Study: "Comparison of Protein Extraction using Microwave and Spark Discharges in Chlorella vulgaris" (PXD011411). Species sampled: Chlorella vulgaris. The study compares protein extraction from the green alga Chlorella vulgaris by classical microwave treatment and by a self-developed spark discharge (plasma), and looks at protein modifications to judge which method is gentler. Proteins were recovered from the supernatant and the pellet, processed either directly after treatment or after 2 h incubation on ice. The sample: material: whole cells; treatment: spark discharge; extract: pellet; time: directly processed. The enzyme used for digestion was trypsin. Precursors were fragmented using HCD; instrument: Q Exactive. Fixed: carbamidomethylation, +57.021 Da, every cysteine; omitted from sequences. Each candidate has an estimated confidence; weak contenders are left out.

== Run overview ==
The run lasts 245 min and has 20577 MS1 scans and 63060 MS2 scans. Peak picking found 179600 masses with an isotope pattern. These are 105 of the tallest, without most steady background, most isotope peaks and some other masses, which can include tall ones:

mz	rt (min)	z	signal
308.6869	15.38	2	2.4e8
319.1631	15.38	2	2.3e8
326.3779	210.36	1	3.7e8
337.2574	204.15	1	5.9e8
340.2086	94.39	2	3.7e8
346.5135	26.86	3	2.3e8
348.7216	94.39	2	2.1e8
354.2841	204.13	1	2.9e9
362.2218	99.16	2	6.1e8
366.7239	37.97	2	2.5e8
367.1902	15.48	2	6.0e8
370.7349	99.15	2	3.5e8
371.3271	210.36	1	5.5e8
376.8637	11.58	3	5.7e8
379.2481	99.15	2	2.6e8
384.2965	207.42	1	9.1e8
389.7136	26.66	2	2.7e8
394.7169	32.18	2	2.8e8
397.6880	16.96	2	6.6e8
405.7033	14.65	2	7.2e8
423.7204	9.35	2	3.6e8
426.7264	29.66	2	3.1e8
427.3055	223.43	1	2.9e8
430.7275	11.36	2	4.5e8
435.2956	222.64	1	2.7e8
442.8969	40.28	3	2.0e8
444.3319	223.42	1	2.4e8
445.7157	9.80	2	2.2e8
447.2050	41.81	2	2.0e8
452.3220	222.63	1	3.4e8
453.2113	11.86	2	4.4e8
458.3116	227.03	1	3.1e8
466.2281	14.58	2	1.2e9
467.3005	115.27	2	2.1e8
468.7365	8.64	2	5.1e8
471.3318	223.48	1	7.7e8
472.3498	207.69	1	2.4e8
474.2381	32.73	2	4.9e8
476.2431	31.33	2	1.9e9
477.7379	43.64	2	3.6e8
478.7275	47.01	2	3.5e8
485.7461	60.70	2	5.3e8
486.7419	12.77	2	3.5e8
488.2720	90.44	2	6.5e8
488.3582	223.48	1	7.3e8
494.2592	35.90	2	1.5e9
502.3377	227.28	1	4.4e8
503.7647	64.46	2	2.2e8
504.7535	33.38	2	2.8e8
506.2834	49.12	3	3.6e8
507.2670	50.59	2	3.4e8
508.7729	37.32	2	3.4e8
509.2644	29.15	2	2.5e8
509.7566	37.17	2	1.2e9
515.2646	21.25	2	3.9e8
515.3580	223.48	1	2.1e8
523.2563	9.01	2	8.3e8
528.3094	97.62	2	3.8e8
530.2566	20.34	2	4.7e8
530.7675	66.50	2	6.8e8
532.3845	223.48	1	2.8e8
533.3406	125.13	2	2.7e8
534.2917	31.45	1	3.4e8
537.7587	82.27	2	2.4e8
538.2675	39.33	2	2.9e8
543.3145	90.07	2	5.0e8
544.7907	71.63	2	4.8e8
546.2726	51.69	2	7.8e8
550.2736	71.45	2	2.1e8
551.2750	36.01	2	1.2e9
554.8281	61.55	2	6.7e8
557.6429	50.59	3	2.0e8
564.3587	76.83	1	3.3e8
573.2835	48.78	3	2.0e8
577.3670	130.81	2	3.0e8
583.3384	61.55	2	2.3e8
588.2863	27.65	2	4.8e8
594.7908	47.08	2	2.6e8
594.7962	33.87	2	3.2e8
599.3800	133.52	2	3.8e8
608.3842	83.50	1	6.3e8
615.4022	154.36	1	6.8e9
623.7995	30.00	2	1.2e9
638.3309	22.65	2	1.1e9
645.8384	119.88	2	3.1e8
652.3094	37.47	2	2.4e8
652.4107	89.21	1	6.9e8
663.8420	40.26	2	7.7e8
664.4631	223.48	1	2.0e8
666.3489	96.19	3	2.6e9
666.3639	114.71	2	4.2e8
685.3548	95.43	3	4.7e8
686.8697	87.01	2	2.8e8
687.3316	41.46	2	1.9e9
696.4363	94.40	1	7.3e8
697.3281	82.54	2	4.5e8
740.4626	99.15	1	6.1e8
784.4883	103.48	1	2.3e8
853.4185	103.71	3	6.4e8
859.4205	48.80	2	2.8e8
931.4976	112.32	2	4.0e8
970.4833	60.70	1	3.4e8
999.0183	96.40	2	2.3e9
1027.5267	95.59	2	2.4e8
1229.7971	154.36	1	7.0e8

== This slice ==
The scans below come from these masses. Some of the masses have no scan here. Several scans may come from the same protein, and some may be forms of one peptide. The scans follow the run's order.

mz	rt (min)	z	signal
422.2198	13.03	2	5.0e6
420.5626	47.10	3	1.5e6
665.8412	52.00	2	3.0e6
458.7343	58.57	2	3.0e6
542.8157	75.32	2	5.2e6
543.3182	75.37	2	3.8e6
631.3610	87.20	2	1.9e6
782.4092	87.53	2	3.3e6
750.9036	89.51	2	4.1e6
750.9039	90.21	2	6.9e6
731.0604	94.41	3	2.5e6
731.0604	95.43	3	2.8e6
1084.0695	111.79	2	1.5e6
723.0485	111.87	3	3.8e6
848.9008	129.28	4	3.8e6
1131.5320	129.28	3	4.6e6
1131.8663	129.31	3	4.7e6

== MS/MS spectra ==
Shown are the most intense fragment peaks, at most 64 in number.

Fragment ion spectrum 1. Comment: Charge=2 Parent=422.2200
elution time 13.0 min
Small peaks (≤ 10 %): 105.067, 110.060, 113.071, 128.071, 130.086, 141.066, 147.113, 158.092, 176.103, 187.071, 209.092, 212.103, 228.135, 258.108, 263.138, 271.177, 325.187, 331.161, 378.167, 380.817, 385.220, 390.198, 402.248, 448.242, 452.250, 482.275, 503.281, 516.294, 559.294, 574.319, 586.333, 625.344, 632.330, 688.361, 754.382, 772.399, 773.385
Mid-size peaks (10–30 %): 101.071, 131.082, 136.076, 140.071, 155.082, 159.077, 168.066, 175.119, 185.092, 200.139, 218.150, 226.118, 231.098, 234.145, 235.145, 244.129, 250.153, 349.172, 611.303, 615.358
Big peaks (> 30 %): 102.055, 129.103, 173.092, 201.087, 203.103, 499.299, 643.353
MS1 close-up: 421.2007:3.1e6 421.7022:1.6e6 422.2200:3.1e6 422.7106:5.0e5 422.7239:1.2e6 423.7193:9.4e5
Top hit: AEGSPNLR (secure)
Fragment assignments: 643.353 [y6]; 173.092 [a2]; 499.299 [y4]; 102.055 [immonium E]; 201.087 [b2]; 175.119 [y1]; 250.153 [y4^2]; 482.275 [y4-NH3]; 586.333 [y5]; 402.248 [y3]; 625.344 [y6-H2O]; 772.399 [y7]; 158.092 [y1-NH3]; 258.108 [b3]; 325.187 [internal PNL]; 754.382 [y7-H2O]; 271.177 [y2-NH3]; 385.220 [y3-NH3]

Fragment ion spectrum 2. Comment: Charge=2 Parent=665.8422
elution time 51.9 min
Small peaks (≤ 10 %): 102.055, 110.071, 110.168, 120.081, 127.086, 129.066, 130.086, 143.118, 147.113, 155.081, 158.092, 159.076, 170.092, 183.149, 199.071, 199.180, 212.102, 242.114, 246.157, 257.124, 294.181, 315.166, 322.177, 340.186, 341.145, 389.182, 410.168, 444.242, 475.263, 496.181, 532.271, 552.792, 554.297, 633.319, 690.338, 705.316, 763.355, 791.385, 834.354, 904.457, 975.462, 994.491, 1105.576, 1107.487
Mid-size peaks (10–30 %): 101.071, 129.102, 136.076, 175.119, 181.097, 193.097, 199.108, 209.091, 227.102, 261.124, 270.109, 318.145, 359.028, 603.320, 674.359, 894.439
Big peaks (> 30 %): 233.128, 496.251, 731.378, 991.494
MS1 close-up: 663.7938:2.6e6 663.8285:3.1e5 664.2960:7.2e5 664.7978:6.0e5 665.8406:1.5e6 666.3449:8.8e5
Top hit: EPIPYGAGAASAAR (secure)
Fragment assignments: 991.494 [y11]; 731.378 [y9]; 233.128 [internal PY-CO]; 496.251 [y11^2]; 603.320 [y7]; 894.439 [y10]; 175.119 [y1]; 136.076 [immonium Y]; 199.108 [a2]; 209.091 [b2-H2O]; 261.124 [internal PY]; 227.102 [b2]; 674.359 [y8]; 318.145 [internal PYG]; 101.071 [internal GA-CO]; 475.263 [y5]; 389.182 [internal PYGA]; 102.055 [a1]; 257.124 [internal GAGA]; 322.177 [b3-H2O]; 552.792 [y12^2]; 246.157 [y2]; 158.092 [y1-NH3]; 340.186 [b3]; 129.066 [internal GA]; 159.076 [internal AS]

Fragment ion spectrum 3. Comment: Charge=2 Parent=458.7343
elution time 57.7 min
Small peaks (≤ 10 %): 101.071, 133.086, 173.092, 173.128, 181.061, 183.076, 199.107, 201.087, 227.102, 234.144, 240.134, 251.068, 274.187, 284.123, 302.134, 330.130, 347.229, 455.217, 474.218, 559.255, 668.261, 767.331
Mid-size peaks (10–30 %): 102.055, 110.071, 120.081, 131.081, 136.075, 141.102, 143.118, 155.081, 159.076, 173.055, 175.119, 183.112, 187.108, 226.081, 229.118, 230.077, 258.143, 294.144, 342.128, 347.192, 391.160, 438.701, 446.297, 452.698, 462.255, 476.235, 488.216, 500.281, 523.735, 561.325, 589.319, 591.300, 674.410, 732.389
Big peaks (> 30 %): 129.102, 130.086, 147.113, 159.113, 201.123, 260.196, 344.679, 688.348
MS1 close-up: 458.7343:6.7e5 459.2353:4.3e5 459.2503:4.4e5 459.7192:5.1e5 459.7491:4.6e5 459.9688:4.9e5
Top hit: DLPEDLSK (secure)
Fragment assignments: 201.123 [a2]; 129.102 [y1-H2O]; 147.113 [y1]; 130.086 [y1-NH3]; 344.679 [y6^2]; 688.348 [y6]; 102.055 [immonium E]; 342.128 [internal PED]; 229.118 [b2]; 591.300 [y5]; 462.255 [y4]; 234.144 [y2]; 455.217 [b4]; 347.229 [y3]
Another precursor seems to contribute: SAEQHDVHAAAGSVEAEK [z=4] - 159.076 [b2]; 347.192 [y3]; 476.235 [y4]; 668.261 [b6]; 767.331 [b7]

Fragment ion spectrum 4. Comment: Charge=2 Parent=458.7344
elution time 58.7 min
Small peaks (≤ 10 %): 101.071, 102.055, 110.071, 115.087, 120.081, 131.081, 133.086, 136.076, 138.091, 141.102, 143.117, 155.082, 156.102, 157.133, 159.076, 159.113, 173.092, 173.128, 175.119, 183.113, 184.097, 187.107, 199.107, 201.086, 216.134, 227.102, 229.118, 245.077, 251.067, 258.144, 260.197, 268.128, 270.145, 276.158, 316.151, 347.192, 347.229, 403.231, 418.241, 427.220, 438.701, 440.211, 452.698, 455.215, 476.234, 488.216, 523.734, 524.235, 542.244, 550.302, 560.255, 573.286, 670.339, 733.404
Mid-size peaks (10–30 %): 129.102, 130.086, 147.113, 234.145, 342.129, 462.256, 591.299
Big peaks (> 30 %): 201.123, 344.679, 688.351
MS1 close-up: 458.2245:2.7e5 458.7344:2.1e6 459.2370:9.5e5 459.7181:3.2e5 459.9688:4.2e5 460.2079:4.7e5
The same precursor as scan 3. Shared peaks include that scan's b4, y1, y2, y3, y4, y5, y6 and y6^2.
Top hit: DLPEDLSK (secure)
Fragment assignments: 201.123 [a2]; 688.351 [y6]; 344.679 [y6^2]; 342.129 [internal PED]; 129.102 [y1-H2O]; 147.113 [y1]; 591.299 [y5]; 462.256 [y4]; 234.145 [y2]; 130.086 [y1-NH3]; 199.107 [internal PE-CO]; 229.118 [b2]; 455.215 [b4]; 102.055 [immonium E]; 427.220 [a4]; 347.229 [y3]; 227.102 [internal PE]; 542.244 [internal PEDLS]; 573.286 [y5-H2O]; 216.134 [y2-H2O]; 245.077 [internal ED]; 670.339 [y6-H2O]; 316.151 [internal DLS]

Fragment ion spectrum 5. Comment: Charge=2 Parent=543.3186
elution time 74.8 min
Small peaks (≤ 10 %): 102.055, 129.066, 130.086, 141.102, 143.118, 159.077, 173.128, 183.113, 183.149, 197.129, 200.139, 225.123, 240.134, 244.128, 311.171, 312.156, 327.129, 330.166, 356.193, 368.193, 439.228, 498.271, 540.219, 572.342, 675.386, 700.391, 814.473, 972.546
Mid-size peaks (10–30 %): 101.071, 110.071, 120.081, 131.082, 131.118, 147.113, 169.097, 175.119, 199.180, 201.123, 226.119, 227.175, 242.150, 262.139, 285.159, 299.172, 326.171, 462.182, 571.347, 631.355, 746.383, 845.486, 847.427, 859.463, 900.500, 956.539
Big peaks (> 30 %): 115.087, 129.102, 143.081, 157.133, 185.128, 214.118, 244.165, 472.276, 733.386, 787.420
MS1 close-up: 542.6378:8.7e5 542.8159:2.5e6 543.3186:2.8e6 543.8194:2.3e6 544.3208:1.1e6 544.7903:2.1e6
Top hit: AILSEVPLDK selected as M+1 (secure)
Fragment assignments: 157.133 [a2]; 472.276 [y4]; 185.128 [b2]; 787.420 [y7]; 129.102 [y1-H2O]; 262.139 [y2]; 900.500 [y8]; 326.171 [internal EVP]; 147.113 [y1]; 571.347 [y5]; 130.086 [y1-NH3]; 700.391 [y6]; 102.055 [immonium E]; 244.128 [y2-H2O]; 312.156 [internal LSE-H2O]; 330.166 [internal LSE]

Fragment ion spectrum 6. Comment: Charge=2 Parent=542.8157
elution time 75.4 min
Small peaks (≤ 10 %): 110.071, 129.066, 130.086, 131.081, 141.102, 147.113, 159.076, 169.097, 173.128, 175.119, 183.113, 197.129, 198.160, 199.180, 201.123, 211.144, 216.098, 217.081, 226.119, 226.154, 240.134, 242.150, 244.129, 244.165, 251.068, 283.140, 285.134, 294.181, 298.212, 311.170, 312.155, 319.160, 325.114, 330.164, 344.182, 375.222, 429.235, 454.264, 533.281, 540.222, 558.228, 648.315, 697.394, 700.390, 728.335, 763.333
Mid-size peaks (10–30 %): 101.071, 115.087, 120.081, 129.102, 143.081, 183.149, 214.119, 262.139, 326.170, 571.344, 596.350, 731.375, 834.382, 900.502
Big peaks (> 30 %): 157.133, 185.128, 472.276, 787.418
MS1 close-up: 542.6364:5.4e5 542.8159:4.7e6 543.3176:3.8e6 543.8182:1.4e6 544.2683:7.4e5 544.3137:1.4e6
Top hit: AILSEVPLDK (secure)
Fragment assignments: 157.133 [a2]; 472.276 [y4]; 185.128 [b2]; 787.418 [y7]; 900.502 [y8]; 262.139 [y2]; 326.170 [internal EVP]; 129.102 [y1-H2O]; 571.344 [y5]; 183.149 [internal PL-CO]; 147.113 [y1]; 201.123 [internal LS]; 312.155 [internal LSE-H2O]; 700.390 [y6]; 211.144 [internal PL]; 183.113 [internal LS-H2O]; 173.128 [internal LS-CO]; 130.086 [y1-NH3]; 454.264 [y4-H2O]; 330.164 [internal LSE]; 298.212 [b3]; 217.081 [internal SE]; 375.222 [y3]; 244.129 [y2-H2O]; 197.129 [internal VP]; 429.235 [internal LSEV]

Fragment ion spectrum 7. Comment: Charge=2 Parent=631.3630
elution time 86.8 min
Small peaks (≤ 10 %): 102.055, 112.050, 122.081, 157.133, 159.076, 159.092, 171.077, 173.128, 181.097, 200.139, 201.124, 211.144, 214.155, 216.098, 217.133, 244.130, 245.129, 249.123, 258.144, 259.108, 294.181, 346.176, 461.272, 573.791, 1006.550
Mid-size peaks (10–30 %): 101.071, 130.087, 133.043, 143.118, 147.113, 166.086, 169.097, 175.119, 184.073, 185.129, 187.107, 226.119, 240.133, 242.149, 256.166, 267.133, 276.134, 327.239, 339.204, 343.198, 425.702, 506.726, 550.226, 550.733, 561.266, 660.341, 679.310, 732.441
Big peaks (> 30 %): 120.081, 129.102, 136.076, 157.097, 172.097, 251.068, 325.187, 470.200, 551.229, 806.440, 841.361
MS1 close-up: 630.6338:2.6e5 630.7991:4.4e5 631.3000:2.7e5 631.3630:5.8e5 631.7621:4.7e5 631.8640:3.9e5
Top hit: GVVSIPFTSQVK (secure)
Fragment assignments: 806.440 [y7]; 129.102 [a2]; 120.081 [immonium F]; 325.187 [b4-H2O]; 157.097 [b2]; 101.071 [immonium Q]; 147.113 [y1]; 256.166 [b3]; 561.266 [internal PFTSQ]; 130.087 [y1-NH3]; 343.198 [b4]; 461.272 [y4]; 346.176 [internal PFT]; 1006.550 [y9]

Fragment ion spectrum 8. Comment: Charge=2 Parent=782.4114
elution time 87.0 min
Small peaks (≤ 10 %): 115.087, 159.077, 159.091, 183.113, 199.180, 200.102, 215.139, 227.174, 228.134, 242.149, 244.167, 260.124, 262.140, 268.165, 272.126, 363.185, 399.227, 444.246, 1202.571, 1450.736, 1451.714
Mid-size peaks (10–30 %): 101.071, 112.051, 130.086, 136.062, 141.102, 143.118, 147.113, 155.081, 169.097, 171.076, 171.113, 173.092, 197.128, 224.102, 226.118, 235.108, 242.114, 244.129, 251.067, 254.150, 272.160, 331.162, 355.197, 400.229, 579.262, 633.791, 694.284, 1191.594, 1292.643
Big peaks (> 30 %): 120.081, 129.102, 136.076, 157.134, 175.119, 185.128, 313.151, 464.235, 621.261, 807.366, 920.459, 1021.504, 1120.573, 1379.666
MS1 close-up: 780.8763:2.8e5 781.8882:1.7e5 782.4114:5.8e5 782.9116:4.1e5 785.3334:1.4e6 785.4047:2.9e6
Top hit: IASTAVTLLDDTTDK (secure)
Fragment assignments: 1021.504 [y9]; 185.128 [b2]; 157.134 [a2]; 1120.573 [y10]; 129.102 [y1-H2O]; 807.366 [y7]; 920.459 [y8]; 464.235 [y4]; 1191.594 [y11]; 147.113 [y1]; 143.118 [internal AV-CO]; 694.284 [y6]; 242.114 [internal AST-H2O]; 579.262 [y5]; 355.197 [b4-H2O]; 244.129 [y2-H2O]; 272.160 [b3]; 173.092 [internal TA]; 331.162 [internal ASTA]; 171.113 [internal AV]; 254.150 [b3-H2O]; 130.086 [y1-NH3]; 197.128 [internal TL-H2O]; 1292.643 [y12]; 155.081 [internal TA-H2O]; 159.077 [internal AS]; 199.180 [internal LL-CO]; 262.140 [y2]; 444.246 [b5]; 260.124 [internal AST]; 363.185 [y3]; 215.139 [internal TL]; 244.167 [a3]; 1450.736 [y14]; 227.174 [internal LL]

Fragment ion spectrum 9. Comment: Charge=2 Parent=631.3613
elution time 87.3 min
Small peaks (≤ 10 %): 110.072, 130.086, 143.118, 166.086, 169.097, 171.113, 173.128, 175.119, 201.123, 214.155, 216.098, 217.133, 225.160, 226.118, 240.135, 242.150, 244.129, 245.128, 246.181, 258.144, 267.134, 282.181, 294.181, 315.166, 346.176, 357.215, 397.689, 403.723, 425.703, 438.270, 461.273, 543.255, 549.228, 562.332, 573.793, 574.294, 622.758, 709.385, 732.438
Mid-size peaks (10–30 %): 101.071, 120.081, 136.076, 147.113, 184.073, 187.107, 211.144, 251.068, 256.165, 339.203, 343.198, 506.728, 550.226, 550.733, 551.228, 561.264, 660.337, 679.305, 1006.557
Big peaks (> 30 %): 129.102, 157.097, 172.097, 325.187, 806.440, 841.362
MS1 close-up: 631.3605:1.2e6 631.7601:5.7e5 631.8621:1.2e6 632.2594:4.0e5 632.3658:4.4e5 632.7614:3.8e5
Same precursor as scan 7. Recurring here: that scan's b2, b3, b4, y1, y4, y7 and y9.
Top hit: GVVSIPFTSQVK (secure)
Fragment assignments: 806.440 [y7]; 129.102 [a2]; 325.187 [b4-H2O]; 157.097 [b2]; 120.081 [immonium F]; 256.165 [b3]; 187.107 [internal VS]; 147.113 [y1]; 660.337 [internal PFTSQV]; 343.198 [b4]; 561.264 [internal PFTSQ]; 211.144 [internal IP]; 101.071 [immonium Q]; 1006.557 [y9]; 245.128 [internal PF]; 346.176 [internal PFT]; 403.723 [y7^2]; 130.086 [y1-NH3]; 357.215 [y3-NH3]; 173.128 [internal SI-CO]; 201.123 [internal SI]; 461.273 [y4]; 169.097 [internal VS-H2O]; 246.181 [y2]; 217.133 [internal PF-CO]; 216.098 [internal SQ]; 709.385 [y6]; 315.166 [internal SQV]; 438.270 [b5-H2O]

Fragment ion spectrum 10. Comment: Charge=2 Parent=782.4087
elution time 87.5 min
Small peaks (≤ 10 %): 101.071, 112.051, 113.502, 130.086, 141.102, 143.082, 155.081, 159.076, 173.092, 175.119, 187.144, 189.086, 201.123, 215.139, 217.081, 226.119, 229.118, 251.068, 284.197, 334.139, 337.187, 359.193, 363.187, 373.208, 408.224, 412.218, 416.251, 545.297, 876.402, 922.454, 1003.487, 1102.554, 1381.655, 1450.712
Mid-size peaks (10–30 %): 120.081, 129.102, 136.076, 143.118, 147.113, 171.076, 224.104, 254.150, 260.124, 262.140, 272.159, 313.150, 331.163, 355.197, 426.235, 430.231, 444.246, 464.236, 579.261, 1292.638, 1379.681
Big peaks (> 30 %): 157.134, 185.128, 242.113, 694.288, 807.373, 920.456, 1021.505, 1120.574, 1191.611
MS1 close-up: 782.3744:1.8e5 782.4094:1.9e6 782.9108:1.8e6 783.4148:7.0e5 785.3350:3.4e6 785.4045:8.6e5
The same precursor as scan 8. Shared peaks include that scan's y4, y5, y6, y7, y8, y9, y10 and y11.
Top hit: IASTAVTLLDDTTDK (secure)
Fragment assignments: 1021.505 [y9]; 1120.574 [y10]; 185.128 [b2]; 807.373 [y7]; 157.134 [a2]; 920.456 [y8]; 242.113 [internal AST-H2O]; 694.288 [y6]; 1191.611 [y11]; 1379.681 [y13]; 464.236 [y4]; 331.163 [internal ASTA]; 579.261 [y5]; 129.102 [y1-H2O]; 260.124 [internal AST]; 272.159 [b3]; 171.076 [internal ST-H2O]; 355.197 [b4-H2O]; 254.150 [b3-H2O]; 444.246 [b5]; 262.140 [y2]; 426.235 [b5-H2O]; 147.113 [y1]; 159.076 [internal AS]; 173.092 [internal TA]; 359.193 [internal STAV]; 187.144 [internal TL-CO]; 189.086 [internal ST]; 363.187 [y3]; 155.081 [internal TA-H2O]; 201.123 [internal VT]; 215.139 [internal TL]; 416.251 [a5]; 1102.554 [y10-H2O]; 229.118 [internal LD]; 130.086 [y1-NH3]; 1003.487 [y9-H2O]; 217.081 [internal DT]; 373.208 [b4]

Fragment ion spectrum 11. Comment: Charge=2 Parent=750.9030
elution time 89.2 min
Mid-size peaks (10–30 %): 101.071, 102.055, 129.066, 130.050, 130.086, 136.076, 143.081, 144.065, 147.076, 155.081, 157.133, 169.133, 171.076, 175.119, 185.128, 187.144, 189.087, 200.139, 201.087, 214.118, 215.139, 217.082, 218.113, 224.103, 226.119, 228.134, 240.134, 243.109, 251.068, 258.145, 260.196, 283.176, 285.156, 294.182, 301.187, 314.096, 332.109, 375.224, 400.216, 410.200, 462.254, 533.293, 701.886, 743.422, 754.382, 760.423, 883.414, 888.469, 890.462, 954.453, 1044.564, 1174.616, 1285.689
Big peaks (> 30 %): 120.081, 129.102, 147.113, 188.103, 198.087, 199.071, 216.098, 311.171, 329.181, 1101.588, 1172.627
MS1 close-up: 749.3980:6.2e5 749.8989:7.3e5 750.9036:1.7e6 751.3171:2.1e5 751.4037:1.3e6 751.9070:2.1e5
Top hit: NTLAGGVQNLASDLK (secure)
Fragment assignments: 216.098 [b2]; 1101.588 [y11]; 1172.627 [y12]; 129.102 [y1-H2O]; 198.087 [b2-H2O]; 188.103 [a2]; 311.171 [b3-H2O]; 147.113 [y1]; 329.181 [b3]; 199.071 [b2-NH3]; 533.293 [y5]; 1044.564 [y10]; 260.196 [y2]; 101.071 [immonium Q]; 760.423 [y7]; 462.254 [y4]; 129.066 [internal AG]; 888.469 [y8]; 285.156 [internal GVQ]; 130.086 [y1-NH3]; 301.187 [a3]; 185.128 [internal LA]; 187.144 [internal TL-CO]; 228.134 [internal VQ]; 375.224 [y3]; 157.133 [internal LA-CO]; 215.139 [internal TL]; 200.139 [internal VQ-CO]; 214.118 [internal GGV]; 243.109 [internal QN]; 400.216 [b4]

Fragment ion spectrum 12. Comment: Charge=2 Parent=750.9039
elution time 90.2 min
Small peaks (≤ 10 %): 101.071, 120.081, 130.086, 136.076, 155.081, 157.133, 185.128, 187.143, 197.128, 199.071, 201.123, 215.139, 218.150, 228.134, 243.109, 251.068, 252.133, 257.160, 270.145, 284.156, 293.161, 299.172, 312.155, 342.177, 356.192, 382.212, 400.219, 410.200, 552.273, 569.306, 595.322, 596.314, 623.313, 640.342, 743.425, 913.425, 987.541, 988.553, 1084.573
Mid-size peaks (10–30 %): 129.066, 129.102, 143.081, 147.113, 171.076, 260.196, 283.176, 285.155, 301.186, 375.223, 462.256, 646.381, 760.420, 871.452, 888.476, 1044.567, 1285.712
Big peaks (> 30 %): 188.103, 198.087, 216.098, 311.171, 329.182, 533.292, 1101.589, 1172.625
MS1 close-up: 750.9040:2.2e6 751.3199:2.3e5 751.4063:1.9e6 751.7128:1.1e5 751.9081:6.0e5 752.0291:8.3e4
The same precursor as scan 11. Recurring here: that scan's y3, y4, y5, y7, y8, y10, y11 and y12.
Top hit: NTLAGGVQNLASDLK (secure)
Fragment assignments: 216.098 [b2]; 1101.589 [y11]; 1172.625 [y12]; 198.087 [b2-H2O]; 311.171 [b3-H2O]; 188.103 [a2]; 329.182 [b3]; 533.292 [y5]; 147.113 [y1]; 888.476 [y8]; 462.256 [y4]; 260.196 [y2]; 760.420 [y7]; 1044.567 [y10]; 129.102 [y1-H2O]; 301.186 [a3]; 285.155 [internal GVQ]; 871.452 [y8-NH3]; 1285.712 [y13]; 646.381 [y6]; 129.066 [internal AG]; 375.223 [y3]; 130.086 [y1-NH3]; 199.071 [b2-NH3]; 157.133 [internal LA-CO]; 228.134 [internal VQ]; 187.143 [internal TL-CO]; 400.219 [b4]; 185.128 [internal LA]; 101.071 [immonium Q]; 197.128 [internal TL-H2O]; 215.139 [internal TL]; 595.322 [b7-H2O]; 382.212 [b4-H2O]; 312.155 [b3-NH3]; 356.192 [internal QNL]; 243.109 [internal QN]; 342.177 [internal VQN]; 299.172 [internal NLA]; 987.541 [y9]

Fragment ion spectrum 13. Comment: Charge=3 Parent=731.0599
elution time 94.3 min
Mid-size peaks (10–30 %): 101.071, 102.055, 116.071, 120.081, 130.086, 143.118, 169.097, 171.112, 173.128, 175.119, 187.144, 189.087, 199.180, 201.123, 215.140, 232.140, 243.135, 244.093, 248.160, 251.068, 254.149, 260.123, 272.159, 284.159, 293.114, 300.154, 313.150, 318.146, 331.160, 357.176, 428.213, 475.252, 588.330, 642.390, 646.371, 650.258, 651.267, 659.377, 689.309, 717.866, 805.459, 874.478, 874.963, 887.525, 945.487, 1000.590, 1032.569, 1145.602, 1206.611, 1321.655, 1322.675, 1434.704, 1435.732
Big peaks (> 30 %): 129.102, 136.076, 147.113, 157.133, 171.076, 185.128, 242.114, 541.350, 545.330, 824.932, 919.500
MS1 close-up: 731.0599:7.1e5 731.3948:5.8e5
Against scan 8, the neutral mass is about 627.35 Da heavier. Recurring here: scan 8's b2, b3 and y1. Moved by the same mass: that scan's y5 to 1206.611 (y11 here), y6 to 1321.655 (y12 here), y7 to 1434.704 (y13 here).
Top hit: IASTAVTLLDDTTDKTPTVTK (secure)
Fragment assignments: 157.133 [a2]; 185.128 [b2]; 147.113 [y1]; 129.102 [y1-H2O]; 824.932 [y15^2]; 242.114 [internal AST-H2O]; 545.330 [y5]; 248.160 [y2]; 717.866 [y13^2]; 130.086 [y1-NH3]; 272.159 [b3]; 1321.655 [y12]; 874.478 [y16^2]; 254.149 [b3-H2O]; 646.371 [y6]; 260.123 [internal AST]; 1206.611 [y11]; 116.071 [y2-NH3^2]; 331.160 [internal ASTA]; 1434.704 [y13]; 300.154 [internal TPT]

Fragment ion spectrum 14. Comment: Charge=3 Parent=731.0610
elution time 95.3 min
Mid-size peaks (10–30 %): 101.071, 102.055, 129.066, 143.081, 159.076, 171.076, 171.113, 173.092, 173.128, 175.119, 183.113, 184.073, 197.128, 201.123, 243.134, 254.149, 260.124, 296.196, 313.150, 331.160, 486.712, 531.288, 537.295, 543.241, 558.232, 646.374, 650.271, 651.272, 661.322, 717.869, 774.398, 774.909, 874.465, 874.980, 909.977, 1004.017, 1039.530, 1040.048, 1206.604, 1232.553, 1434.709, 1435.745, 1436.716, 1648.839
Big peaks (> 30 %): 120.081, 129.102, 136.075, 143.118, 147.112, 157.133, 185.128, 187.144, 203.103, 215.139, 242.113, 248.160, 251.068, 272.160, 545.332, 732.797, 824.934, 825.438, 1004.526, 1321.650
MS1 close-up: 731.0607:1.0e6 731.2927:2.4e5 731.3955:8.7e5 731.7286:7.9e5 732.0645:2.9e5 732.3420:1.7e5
The same precursor as scan 13. Recurring here: scan 13's y5, y6, y11, y12, y13, y13^2, y15^2 and y16^2.
Top hit: IASTAVTLLDDTTDKTPTVTK (secure)
Fragment assignments: 157.133 [a2]; 185.128 [b2]; 129.102 [y1-H2O]; 825.438 [y15^2 13C]; 248.160 [y2]; 545.332 [y5]; 242.113 [internal AST-H2O]; 1004.526 [y19^2 13C]; 147.112 [y1]; 1321.650 [y12]; 824.934 [y15^2]; 272.160 [b3]; 717.869 [y13^2]; 260.124 [internal AST]; 874.465 [y16^2]; 254.149 [b3-H2O]; 646.374 [y6]; 1434.709 [y13]; 331.160 [internal ASTA]; 1004.017 [y19^2]; 1206.604 [y11]; 1648.839 [y15]; 909.977 [y17^2]; 661.322 [y12^2]; 537.295 [y10-H2O^2]; 1039.530 [y20^2]; 774.398 [y14^2]

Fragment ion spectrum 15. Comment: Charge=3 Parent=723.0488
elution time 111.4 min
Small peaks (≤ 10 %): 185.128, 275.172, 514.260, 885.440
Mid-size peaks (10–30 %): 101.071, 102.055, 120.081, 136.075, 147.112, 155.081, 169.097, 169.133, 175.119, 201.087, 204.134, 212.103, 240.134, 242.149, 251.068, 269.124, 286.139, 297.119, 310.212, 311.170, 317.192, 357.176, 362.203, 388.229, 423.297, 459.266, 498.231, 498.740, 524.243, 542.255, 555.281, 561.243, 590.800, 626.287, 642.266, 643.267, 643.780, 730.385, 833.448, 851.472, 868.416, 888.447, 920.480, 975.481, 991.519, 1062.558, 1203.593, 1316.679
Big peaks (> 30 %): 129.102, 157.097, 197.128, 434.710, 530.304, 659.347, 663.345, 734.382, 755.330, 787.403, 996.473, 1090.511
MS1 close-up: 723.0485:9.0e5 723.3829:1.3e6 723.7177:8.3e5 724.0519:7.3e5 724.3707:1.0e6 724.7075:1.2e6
Top hit: GVEAGGAPVILLDSTGAEAAAAAR (secure)
Fragment assignments: 129.102 [a2]; 787.403 [y9]; 157.097 [b2]; 1090.511 [y12]; 530.304 [y6]; 659.347 [y7]; 459.266 [y5]; 286.139 [b3]; 975.481 [y11]; 310.212 [internal PVI]; 730.385 [y8]; 175.119 [y1]; 102.055 [immonium E]; 888.447 [y10]; 1203.593 [y13]; 388.229 [y4]; 833.448 [b10-H2O]; 542.255 [b7]; 423.297 [internal PVIL]; 317.192 [y3]; 524.243 [b7-H2O]; 357.176 [b4]; 1316.679 [y14]; 514.260 [a7]

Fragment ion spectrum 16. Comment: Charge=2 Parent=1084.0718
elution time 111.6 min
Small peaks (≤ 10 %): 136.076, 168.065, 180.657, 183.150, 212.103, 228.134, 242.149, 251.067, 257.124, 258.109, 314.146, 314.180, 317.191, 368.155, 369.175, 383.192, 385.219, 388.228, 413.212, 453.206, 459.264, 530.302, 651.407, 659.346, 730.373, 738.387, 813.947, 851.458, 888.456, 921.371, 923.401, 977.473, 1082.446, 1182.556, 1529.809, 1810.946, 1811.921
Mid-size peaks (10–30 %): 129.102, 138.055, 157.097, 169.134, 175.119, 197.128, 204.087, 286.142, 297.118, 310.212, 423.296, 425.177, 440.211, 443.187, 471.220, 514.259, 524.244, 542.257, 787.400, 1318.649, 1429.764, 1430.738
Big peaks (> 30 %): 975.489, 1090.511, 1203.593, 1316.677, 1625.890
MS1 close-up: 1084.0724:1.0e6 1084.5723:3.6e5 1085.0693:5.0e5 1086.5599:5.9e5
The same neutral mass as scan 15, in a different charge state and at about the same time. The peaks in common include scan 15's y7, y8, y9, y10, y11, y12, y13 and y14.
Top hit: GVEAGGAPVILLDSTGAEAAAAAR (secure)
Fragment assignments: 1625.890 [y17]; 1316.677 [y14]; 1203.593 [y13]; 1090.511 [y12]; 975.489 [y11]; 1429.764 [y15]; 129.102 [a2]; 197.128 [internal PV]; 542.257 [b7]; 787.400 [y9]; 514.259 [a7]; 169.134 [internal PV-CO]; 310.212 [internal PVI]; 524.244 [b7-H2O]; 175.119 [y1]; 471.220 [b6]; 157.097 [b2]; 423.296 [internal PVIL]; 286.142 [b3]; 530.302 [y6]; 1810.946 [y20]; 888.456 [y10]; 738.387 [b9]; 453.206 [b6-H2O]; 459.264 [y5]; 651.407 [internal PVILLD]; 257.124 [internal AGGA]; 730.373 [y8]; 388.228 [y4]; 258.109 [internal EAG]; 851.458 [b10]; 659.346 [y7]; 317.191 [y3]

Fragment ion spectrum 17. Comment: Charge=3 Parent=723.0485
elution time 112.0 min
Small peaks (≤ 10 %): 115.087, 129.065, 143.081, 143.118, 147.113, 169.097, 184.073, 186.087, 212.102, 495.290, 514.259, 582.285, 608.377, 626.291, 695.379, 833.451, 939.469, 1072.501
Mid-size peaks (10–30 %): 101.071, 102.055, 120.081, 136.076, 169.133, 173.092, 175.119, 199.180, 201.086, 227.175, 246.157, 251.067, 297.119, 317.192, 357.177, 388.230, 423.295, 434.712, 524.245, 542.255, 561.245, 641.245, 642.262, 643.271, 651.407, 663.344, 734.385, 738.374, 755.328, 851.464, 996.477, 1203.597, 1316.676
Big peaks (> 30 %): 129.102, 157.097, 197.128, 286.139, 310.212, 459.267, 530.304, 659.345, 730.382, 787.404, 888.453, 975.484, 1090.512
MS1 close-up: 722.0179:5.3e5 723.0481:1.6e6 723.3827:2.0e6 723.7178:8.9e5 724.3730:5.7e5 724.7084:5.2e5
Same precursor as scan 15. Recurring here: scan 15's y7, y8, y9, y10, y11, y12, y13 and y14.
Top hit: GVEAGGAPVILLDSTGAEAAAAAR (secure)
Fragment assignments: 787.404 [y9]; 129.102 [a2]; 157.097 [b2]; 1090.512 [y12]; 530.304 [y6]; 975.484 [y11]; 659.345 [y7]; 286.139 [b3]; 197.128 [internal PV]; 730.382 [y8]; 310.212 [internal PVI]; 888.453 [y10]; 459.267 [y5]; 542.255 [b7]; 1203.597 [y13]; 388.230 [y4]; 175.119 [y1]; 169.133 [internal PV-CO]; 102.055 [immonium E]; 851.464 [b10]; 423.295 [internal PVIL]; 651.407 [internal PVILLD]; 317.192 [y3]; 1316.676 [y14]; 738.374 [b9]; 101.071 [internal AG-CO]; 201.086 [internal EA]; 199.180 [internal IL-CO]; 524.245 [b7-H2O]; 357.177 [b4]; 246.157 [y2]; 227.175 [internal IL]; 173.092 [internal EA-CO]; 1072.501 [y12-H2O]; 833.451 [b10-H2O]; 186.087 [internal AGG]; 115.087 [internal AA-CO]; 514.259 [a7]; 143.081 [internal AA]; 169.097 [internal AP]; 129.065 [internal AG]

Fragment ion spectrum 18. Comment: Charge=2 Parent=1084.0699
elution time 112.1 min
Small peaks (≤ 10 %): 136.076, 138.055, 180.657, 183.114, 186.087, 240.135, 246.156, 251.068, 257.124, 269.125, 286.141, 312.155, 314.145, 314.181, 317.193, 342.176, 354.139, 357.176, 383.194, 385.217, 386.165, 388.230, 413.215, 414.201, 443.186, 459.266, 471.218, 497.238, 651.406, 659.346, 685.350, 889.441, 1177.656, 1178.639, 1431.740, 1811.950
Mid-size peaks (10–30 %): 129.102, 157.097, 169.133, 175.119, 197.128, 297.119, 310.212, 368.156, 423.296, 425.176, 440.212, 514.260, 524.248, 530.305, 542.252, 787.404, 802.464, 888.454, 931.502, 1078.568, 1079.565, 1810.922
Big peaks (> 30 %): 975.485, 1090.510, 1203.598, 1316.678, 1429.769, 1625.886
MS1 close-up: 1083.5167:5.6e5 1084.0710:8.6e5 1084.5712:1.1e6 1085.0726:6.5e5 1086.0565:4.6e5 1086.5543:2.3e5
Same neutral mass as scan 15, at another charge. Recurring here: that scan's y6, y7, y9, y10, y11, y12, y13 and y14.
Top hit: GVEAGGAPVILLDSTGAEAAAAAR (secure)
Fragment assignments: 1625.886 [y17]; 1316.678 [y14]; 1090.510 [y12]; 1203.598 [y13]; 975.485 [y11]; 1429.769 [y15]; 129.102 [a2]; 197.128 [internal PV]; 310.212 [internal PVI]; 787.404 [y9]; 542.252 [b7]; 524.248 [b7-H2O]; 169.133 [internal PV-CO]; 514.260 [a7]; 157.097 [b2]; 423.296 [internal PVIL]; 888.454 [y10]; 530.305 [y6]; 175.119 [y1]; 286.141 [b3]; 659.346 [y7]; 471.218 [b6]; 388.230 [y4]; 651.406 [internal PVILLD]; 459.266 [y5]; 186.087 [internal AGG]; 357.176 [b4]; 246.156 [y2]; 414.201 [b5]; 257.124 [internal AGGA]; 317.193 [y3]

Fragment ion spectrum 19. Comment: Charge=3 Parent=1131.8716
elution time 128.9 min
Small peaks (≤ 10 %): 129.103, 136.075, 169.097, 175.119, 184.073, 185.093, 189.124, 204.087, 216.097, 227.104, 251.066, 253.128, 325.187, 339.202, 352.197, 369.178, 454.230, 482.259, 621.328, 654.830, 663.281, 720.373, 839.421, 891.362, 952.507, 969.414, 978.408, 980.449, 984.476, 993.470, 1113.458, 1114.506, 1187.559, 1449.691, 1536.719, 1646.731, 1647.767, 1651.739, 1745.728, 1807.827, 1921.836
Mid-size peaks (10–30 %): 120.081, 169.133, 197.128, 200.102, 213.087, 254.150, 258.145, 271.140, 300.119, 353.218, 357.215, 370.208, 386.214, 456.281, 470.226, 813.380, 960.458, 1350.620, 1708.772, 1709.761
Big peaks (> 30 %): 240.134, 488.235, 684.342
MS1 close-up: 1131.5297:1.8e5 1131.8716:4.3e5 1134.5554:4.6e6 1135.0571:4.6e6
Top hit: QAAVTPAAEISNTAFDSAPVGVSAASSGSDGSPDSGL selected as M+2 (probable)
Fragment assignments: 488.235 [y5]; 240.134 [internal PAA]; 120.081 [immonium F]; 470.226 [y5-H2O]; 200.102 [b2]; 258.145 [y3-H2O]; 254.150 [internal PVG]; 370.208 [b4]; 300.119 [internal SPD]; 271.140 [b3]; 353.218 [internal PVGV]; 454.230 [b5-NH3]; 952.507 [b10]; 1646.731 [y19]; 891.362 [y10]; 482.259 [internal PAAEI]; 325.187 [internal APVG]; 839.421 [b9]; 621.328 [b7-H2O]; 189.124 [y2]; 369.178 [internal PAAE]; 978.408 [y11]; 352.197 [b4-H2O]; 253.128 [b3-H2O]

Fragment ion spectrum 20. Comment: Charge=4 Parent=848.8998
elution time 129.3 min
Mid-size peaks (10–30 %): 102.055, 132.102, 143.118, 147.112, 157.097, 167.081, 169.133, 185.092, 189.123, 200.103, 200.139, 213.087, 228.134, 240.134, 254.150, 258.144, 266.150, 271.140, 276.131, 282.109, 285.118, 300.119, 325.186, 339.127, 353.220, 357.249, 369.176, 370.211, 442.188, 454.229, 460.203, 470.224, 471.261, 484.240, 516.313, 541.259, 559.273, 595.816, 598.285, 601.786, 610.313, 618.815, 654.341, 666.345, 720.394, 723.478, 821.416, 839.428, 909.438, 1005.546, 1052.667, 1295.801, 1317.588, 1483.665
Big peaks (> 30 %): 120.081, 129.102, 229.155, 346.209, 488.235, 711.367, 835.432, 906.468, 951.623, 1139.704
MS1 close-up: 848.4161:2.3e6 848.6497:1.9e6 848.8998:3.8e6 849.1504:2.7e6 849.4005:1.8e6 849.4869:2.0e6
Top hit: QAAVTPAAEISNTAFDSAPVGVSAASSGSDGSPDSGL selected as M+1 (uncertain)
Fragment assignments: 488.235 [y5]; 120.081 [immonium F]; 470.224 [y5-H2O]; 454.229 [b5-NH3]; 254.150 [internal PVG]; 839.428 [b9]; 200.103 [b2]; 300.119 [internal SPD]; 258.144 [y3-H2O]; 471.261 [b5]; 271.140 [b3]; 189.123 [y2]; 132.102 [y1]; 325.186 [internal APVG]; 370.211 [b4]; 102.055 [immonium E]; 282.109 [internal SPD-H2O]; 240.134 [internal PAA]; 369.176 [internal PAAE]; 353.220 [internal PVGV]; 821.416 [b9-H2O]

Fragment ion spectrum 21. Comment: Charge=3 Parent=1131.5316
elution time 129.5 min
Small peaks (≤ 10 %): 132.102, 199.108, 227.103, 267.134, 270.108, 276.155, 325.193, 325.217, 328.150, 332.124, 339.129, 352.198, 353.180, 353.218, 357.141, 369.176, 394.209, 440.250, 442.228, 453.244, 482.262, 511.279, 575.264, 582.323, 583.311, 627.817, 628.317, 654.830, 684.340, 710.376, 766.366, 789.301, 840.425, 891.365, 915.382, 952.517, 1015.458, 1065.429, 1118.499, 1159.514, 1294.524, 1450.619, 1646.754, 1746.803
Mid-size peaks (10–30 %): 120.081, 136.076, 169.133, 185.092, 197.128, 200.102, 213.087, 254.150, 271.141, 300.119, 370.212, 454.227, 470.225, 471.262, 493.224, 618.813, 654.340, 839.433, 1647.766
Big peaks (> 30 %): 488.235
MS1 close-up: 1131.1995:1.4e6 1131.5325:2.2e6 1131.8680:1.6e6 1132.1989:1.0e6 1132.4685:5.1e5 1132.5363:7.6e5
Top hit: QAAVTPAAEISNTAFDSAPVGVSAASSGSDGSPDSGL selected as M+1 (probable)
Fragment assignments: 488.235 [y5]; 213.087 [internal PD]; 470.225 [y5-H2O]; 254.150 [internal PVG]; 300.119 [internal SPD]; 454.227 [b5-NH3]; 120.081 [immonium F]; 271.141 [b3]; 839.433 [b9]; 169.133 [internal PV-CO]; 200.102 [b2]; 471.262 [b5]; 370.212 [b4]; 185.092 [internal SP]; 197.128 [internal PV]; 1647.766 [y19 13C]; 952.517 [b10]; 369.176 [internal PAAE]; 1646.754 [y19]; 357.141 [internal DGSP]; 453.244 [b5-H2O]; 353.218 [internal PVGV]; 1065.429 [y12]; 575.264 [y6]; 891.365 [y10]; 482.262 [internal PAAEI]; 199.108 [internal TP]; 276.155 [y3]; 1450.619 [y17]; 132.102 [y1]; 352.198 [b4-H2O]; 440.250 [internal PVGVS]; 710.376 [b8]; 1294.524 [y15]; 353.180 [b4-NH3]

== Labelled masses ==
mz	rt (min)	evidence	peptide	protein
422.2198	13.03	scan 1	AEGSPNLR	Rhodanese domain-containing protein (A0A9D4YU82)
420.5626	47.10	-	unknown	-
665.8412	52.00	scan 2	EPIPYGAGAASAAR	Rhodanese domain-containing protein (A0A9D4YU82)
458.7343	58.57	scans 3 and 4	DLPEDLSK	Rhodanese domain-containing protein (A0A9D4YU82)
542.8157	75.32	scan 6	AILSEVPLDK	Rhodanese domain-containing protein (A0A9D4YU82)
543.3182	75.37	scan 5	AILSEVPLDK selected as M+1	Rhodanese domain-containing protein (A0A9D4YU82)
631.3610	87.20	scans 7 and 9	GVVSIPFTSQVK	Rhodanese domain-containing protein (A0A9D4YU82)
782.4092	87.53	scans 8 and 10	IASTAVTLLDDTTDK	Rhodanese domain-containing protein (A0A9D4YU82)
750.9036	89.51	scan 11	NTLAGGVQNLASDLK	Rhodanese domain-containing protein (A0A9D4YU82)
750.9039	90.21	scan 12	NTLAGGVQNLASDLK	Rhodanese domain-containing protein (A0A9D4YU82)
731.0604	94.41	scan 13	IASTAVTLLDDTTDKTPTVTK	Rhodanese domain-containing protein (A0A9D4YU82)
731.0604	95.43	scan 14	IASTAVTLLDDTTDKTPTVTK	Rhodanese domain-containing protein (A0A9D4YU82)
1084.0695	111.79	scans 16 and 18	GVEAGGAPVILLDSTGAEAAAAAR	Rhodanese domain-containing protein (A0A9D4YU82)
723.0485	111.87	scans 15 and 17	GVEAGGAPVILLDSTGAEAAAAAR	Rhodanese domain-containing protein (A0A9D4YU82)
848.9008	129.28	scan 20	QAAVTPAAEISNTAFDSAPVGVSAASSGSDGSPDSGL selected as M+1 (uncertain)	Rhodanese domain-containing protein (A0A9D4YU82), if the peptide is right
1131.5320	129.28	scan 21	QAAVTPAAEISNTAFDSAPVGVSAASSGSDGSPDSGL selected as M+1	Rhodanese domain-containing protein (A0A9D4YU82)
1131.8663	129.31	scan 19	QAAVTPAAEISNTAFDSAPVGVSAASSGSDGSPDSGL selected as M+2	Rhodanese domain-containing protein (A0A9D4YU82)

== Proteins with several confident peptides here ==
- Scans 1, 2, 3, 4, 5, 6, 7, 8, 9, 10, 11, 12, 13, 14, 15, 16, 17, 18, 19 and 21: 10 peptides of Rhodanese domain-containing protein (D9Q98_008717, A0A9D4YU82). These scans cover residues 45-58, 156-163, 169-180, 198-231, 272-286 and 355-420 of its 420 residues. Scan 20 may belong here too.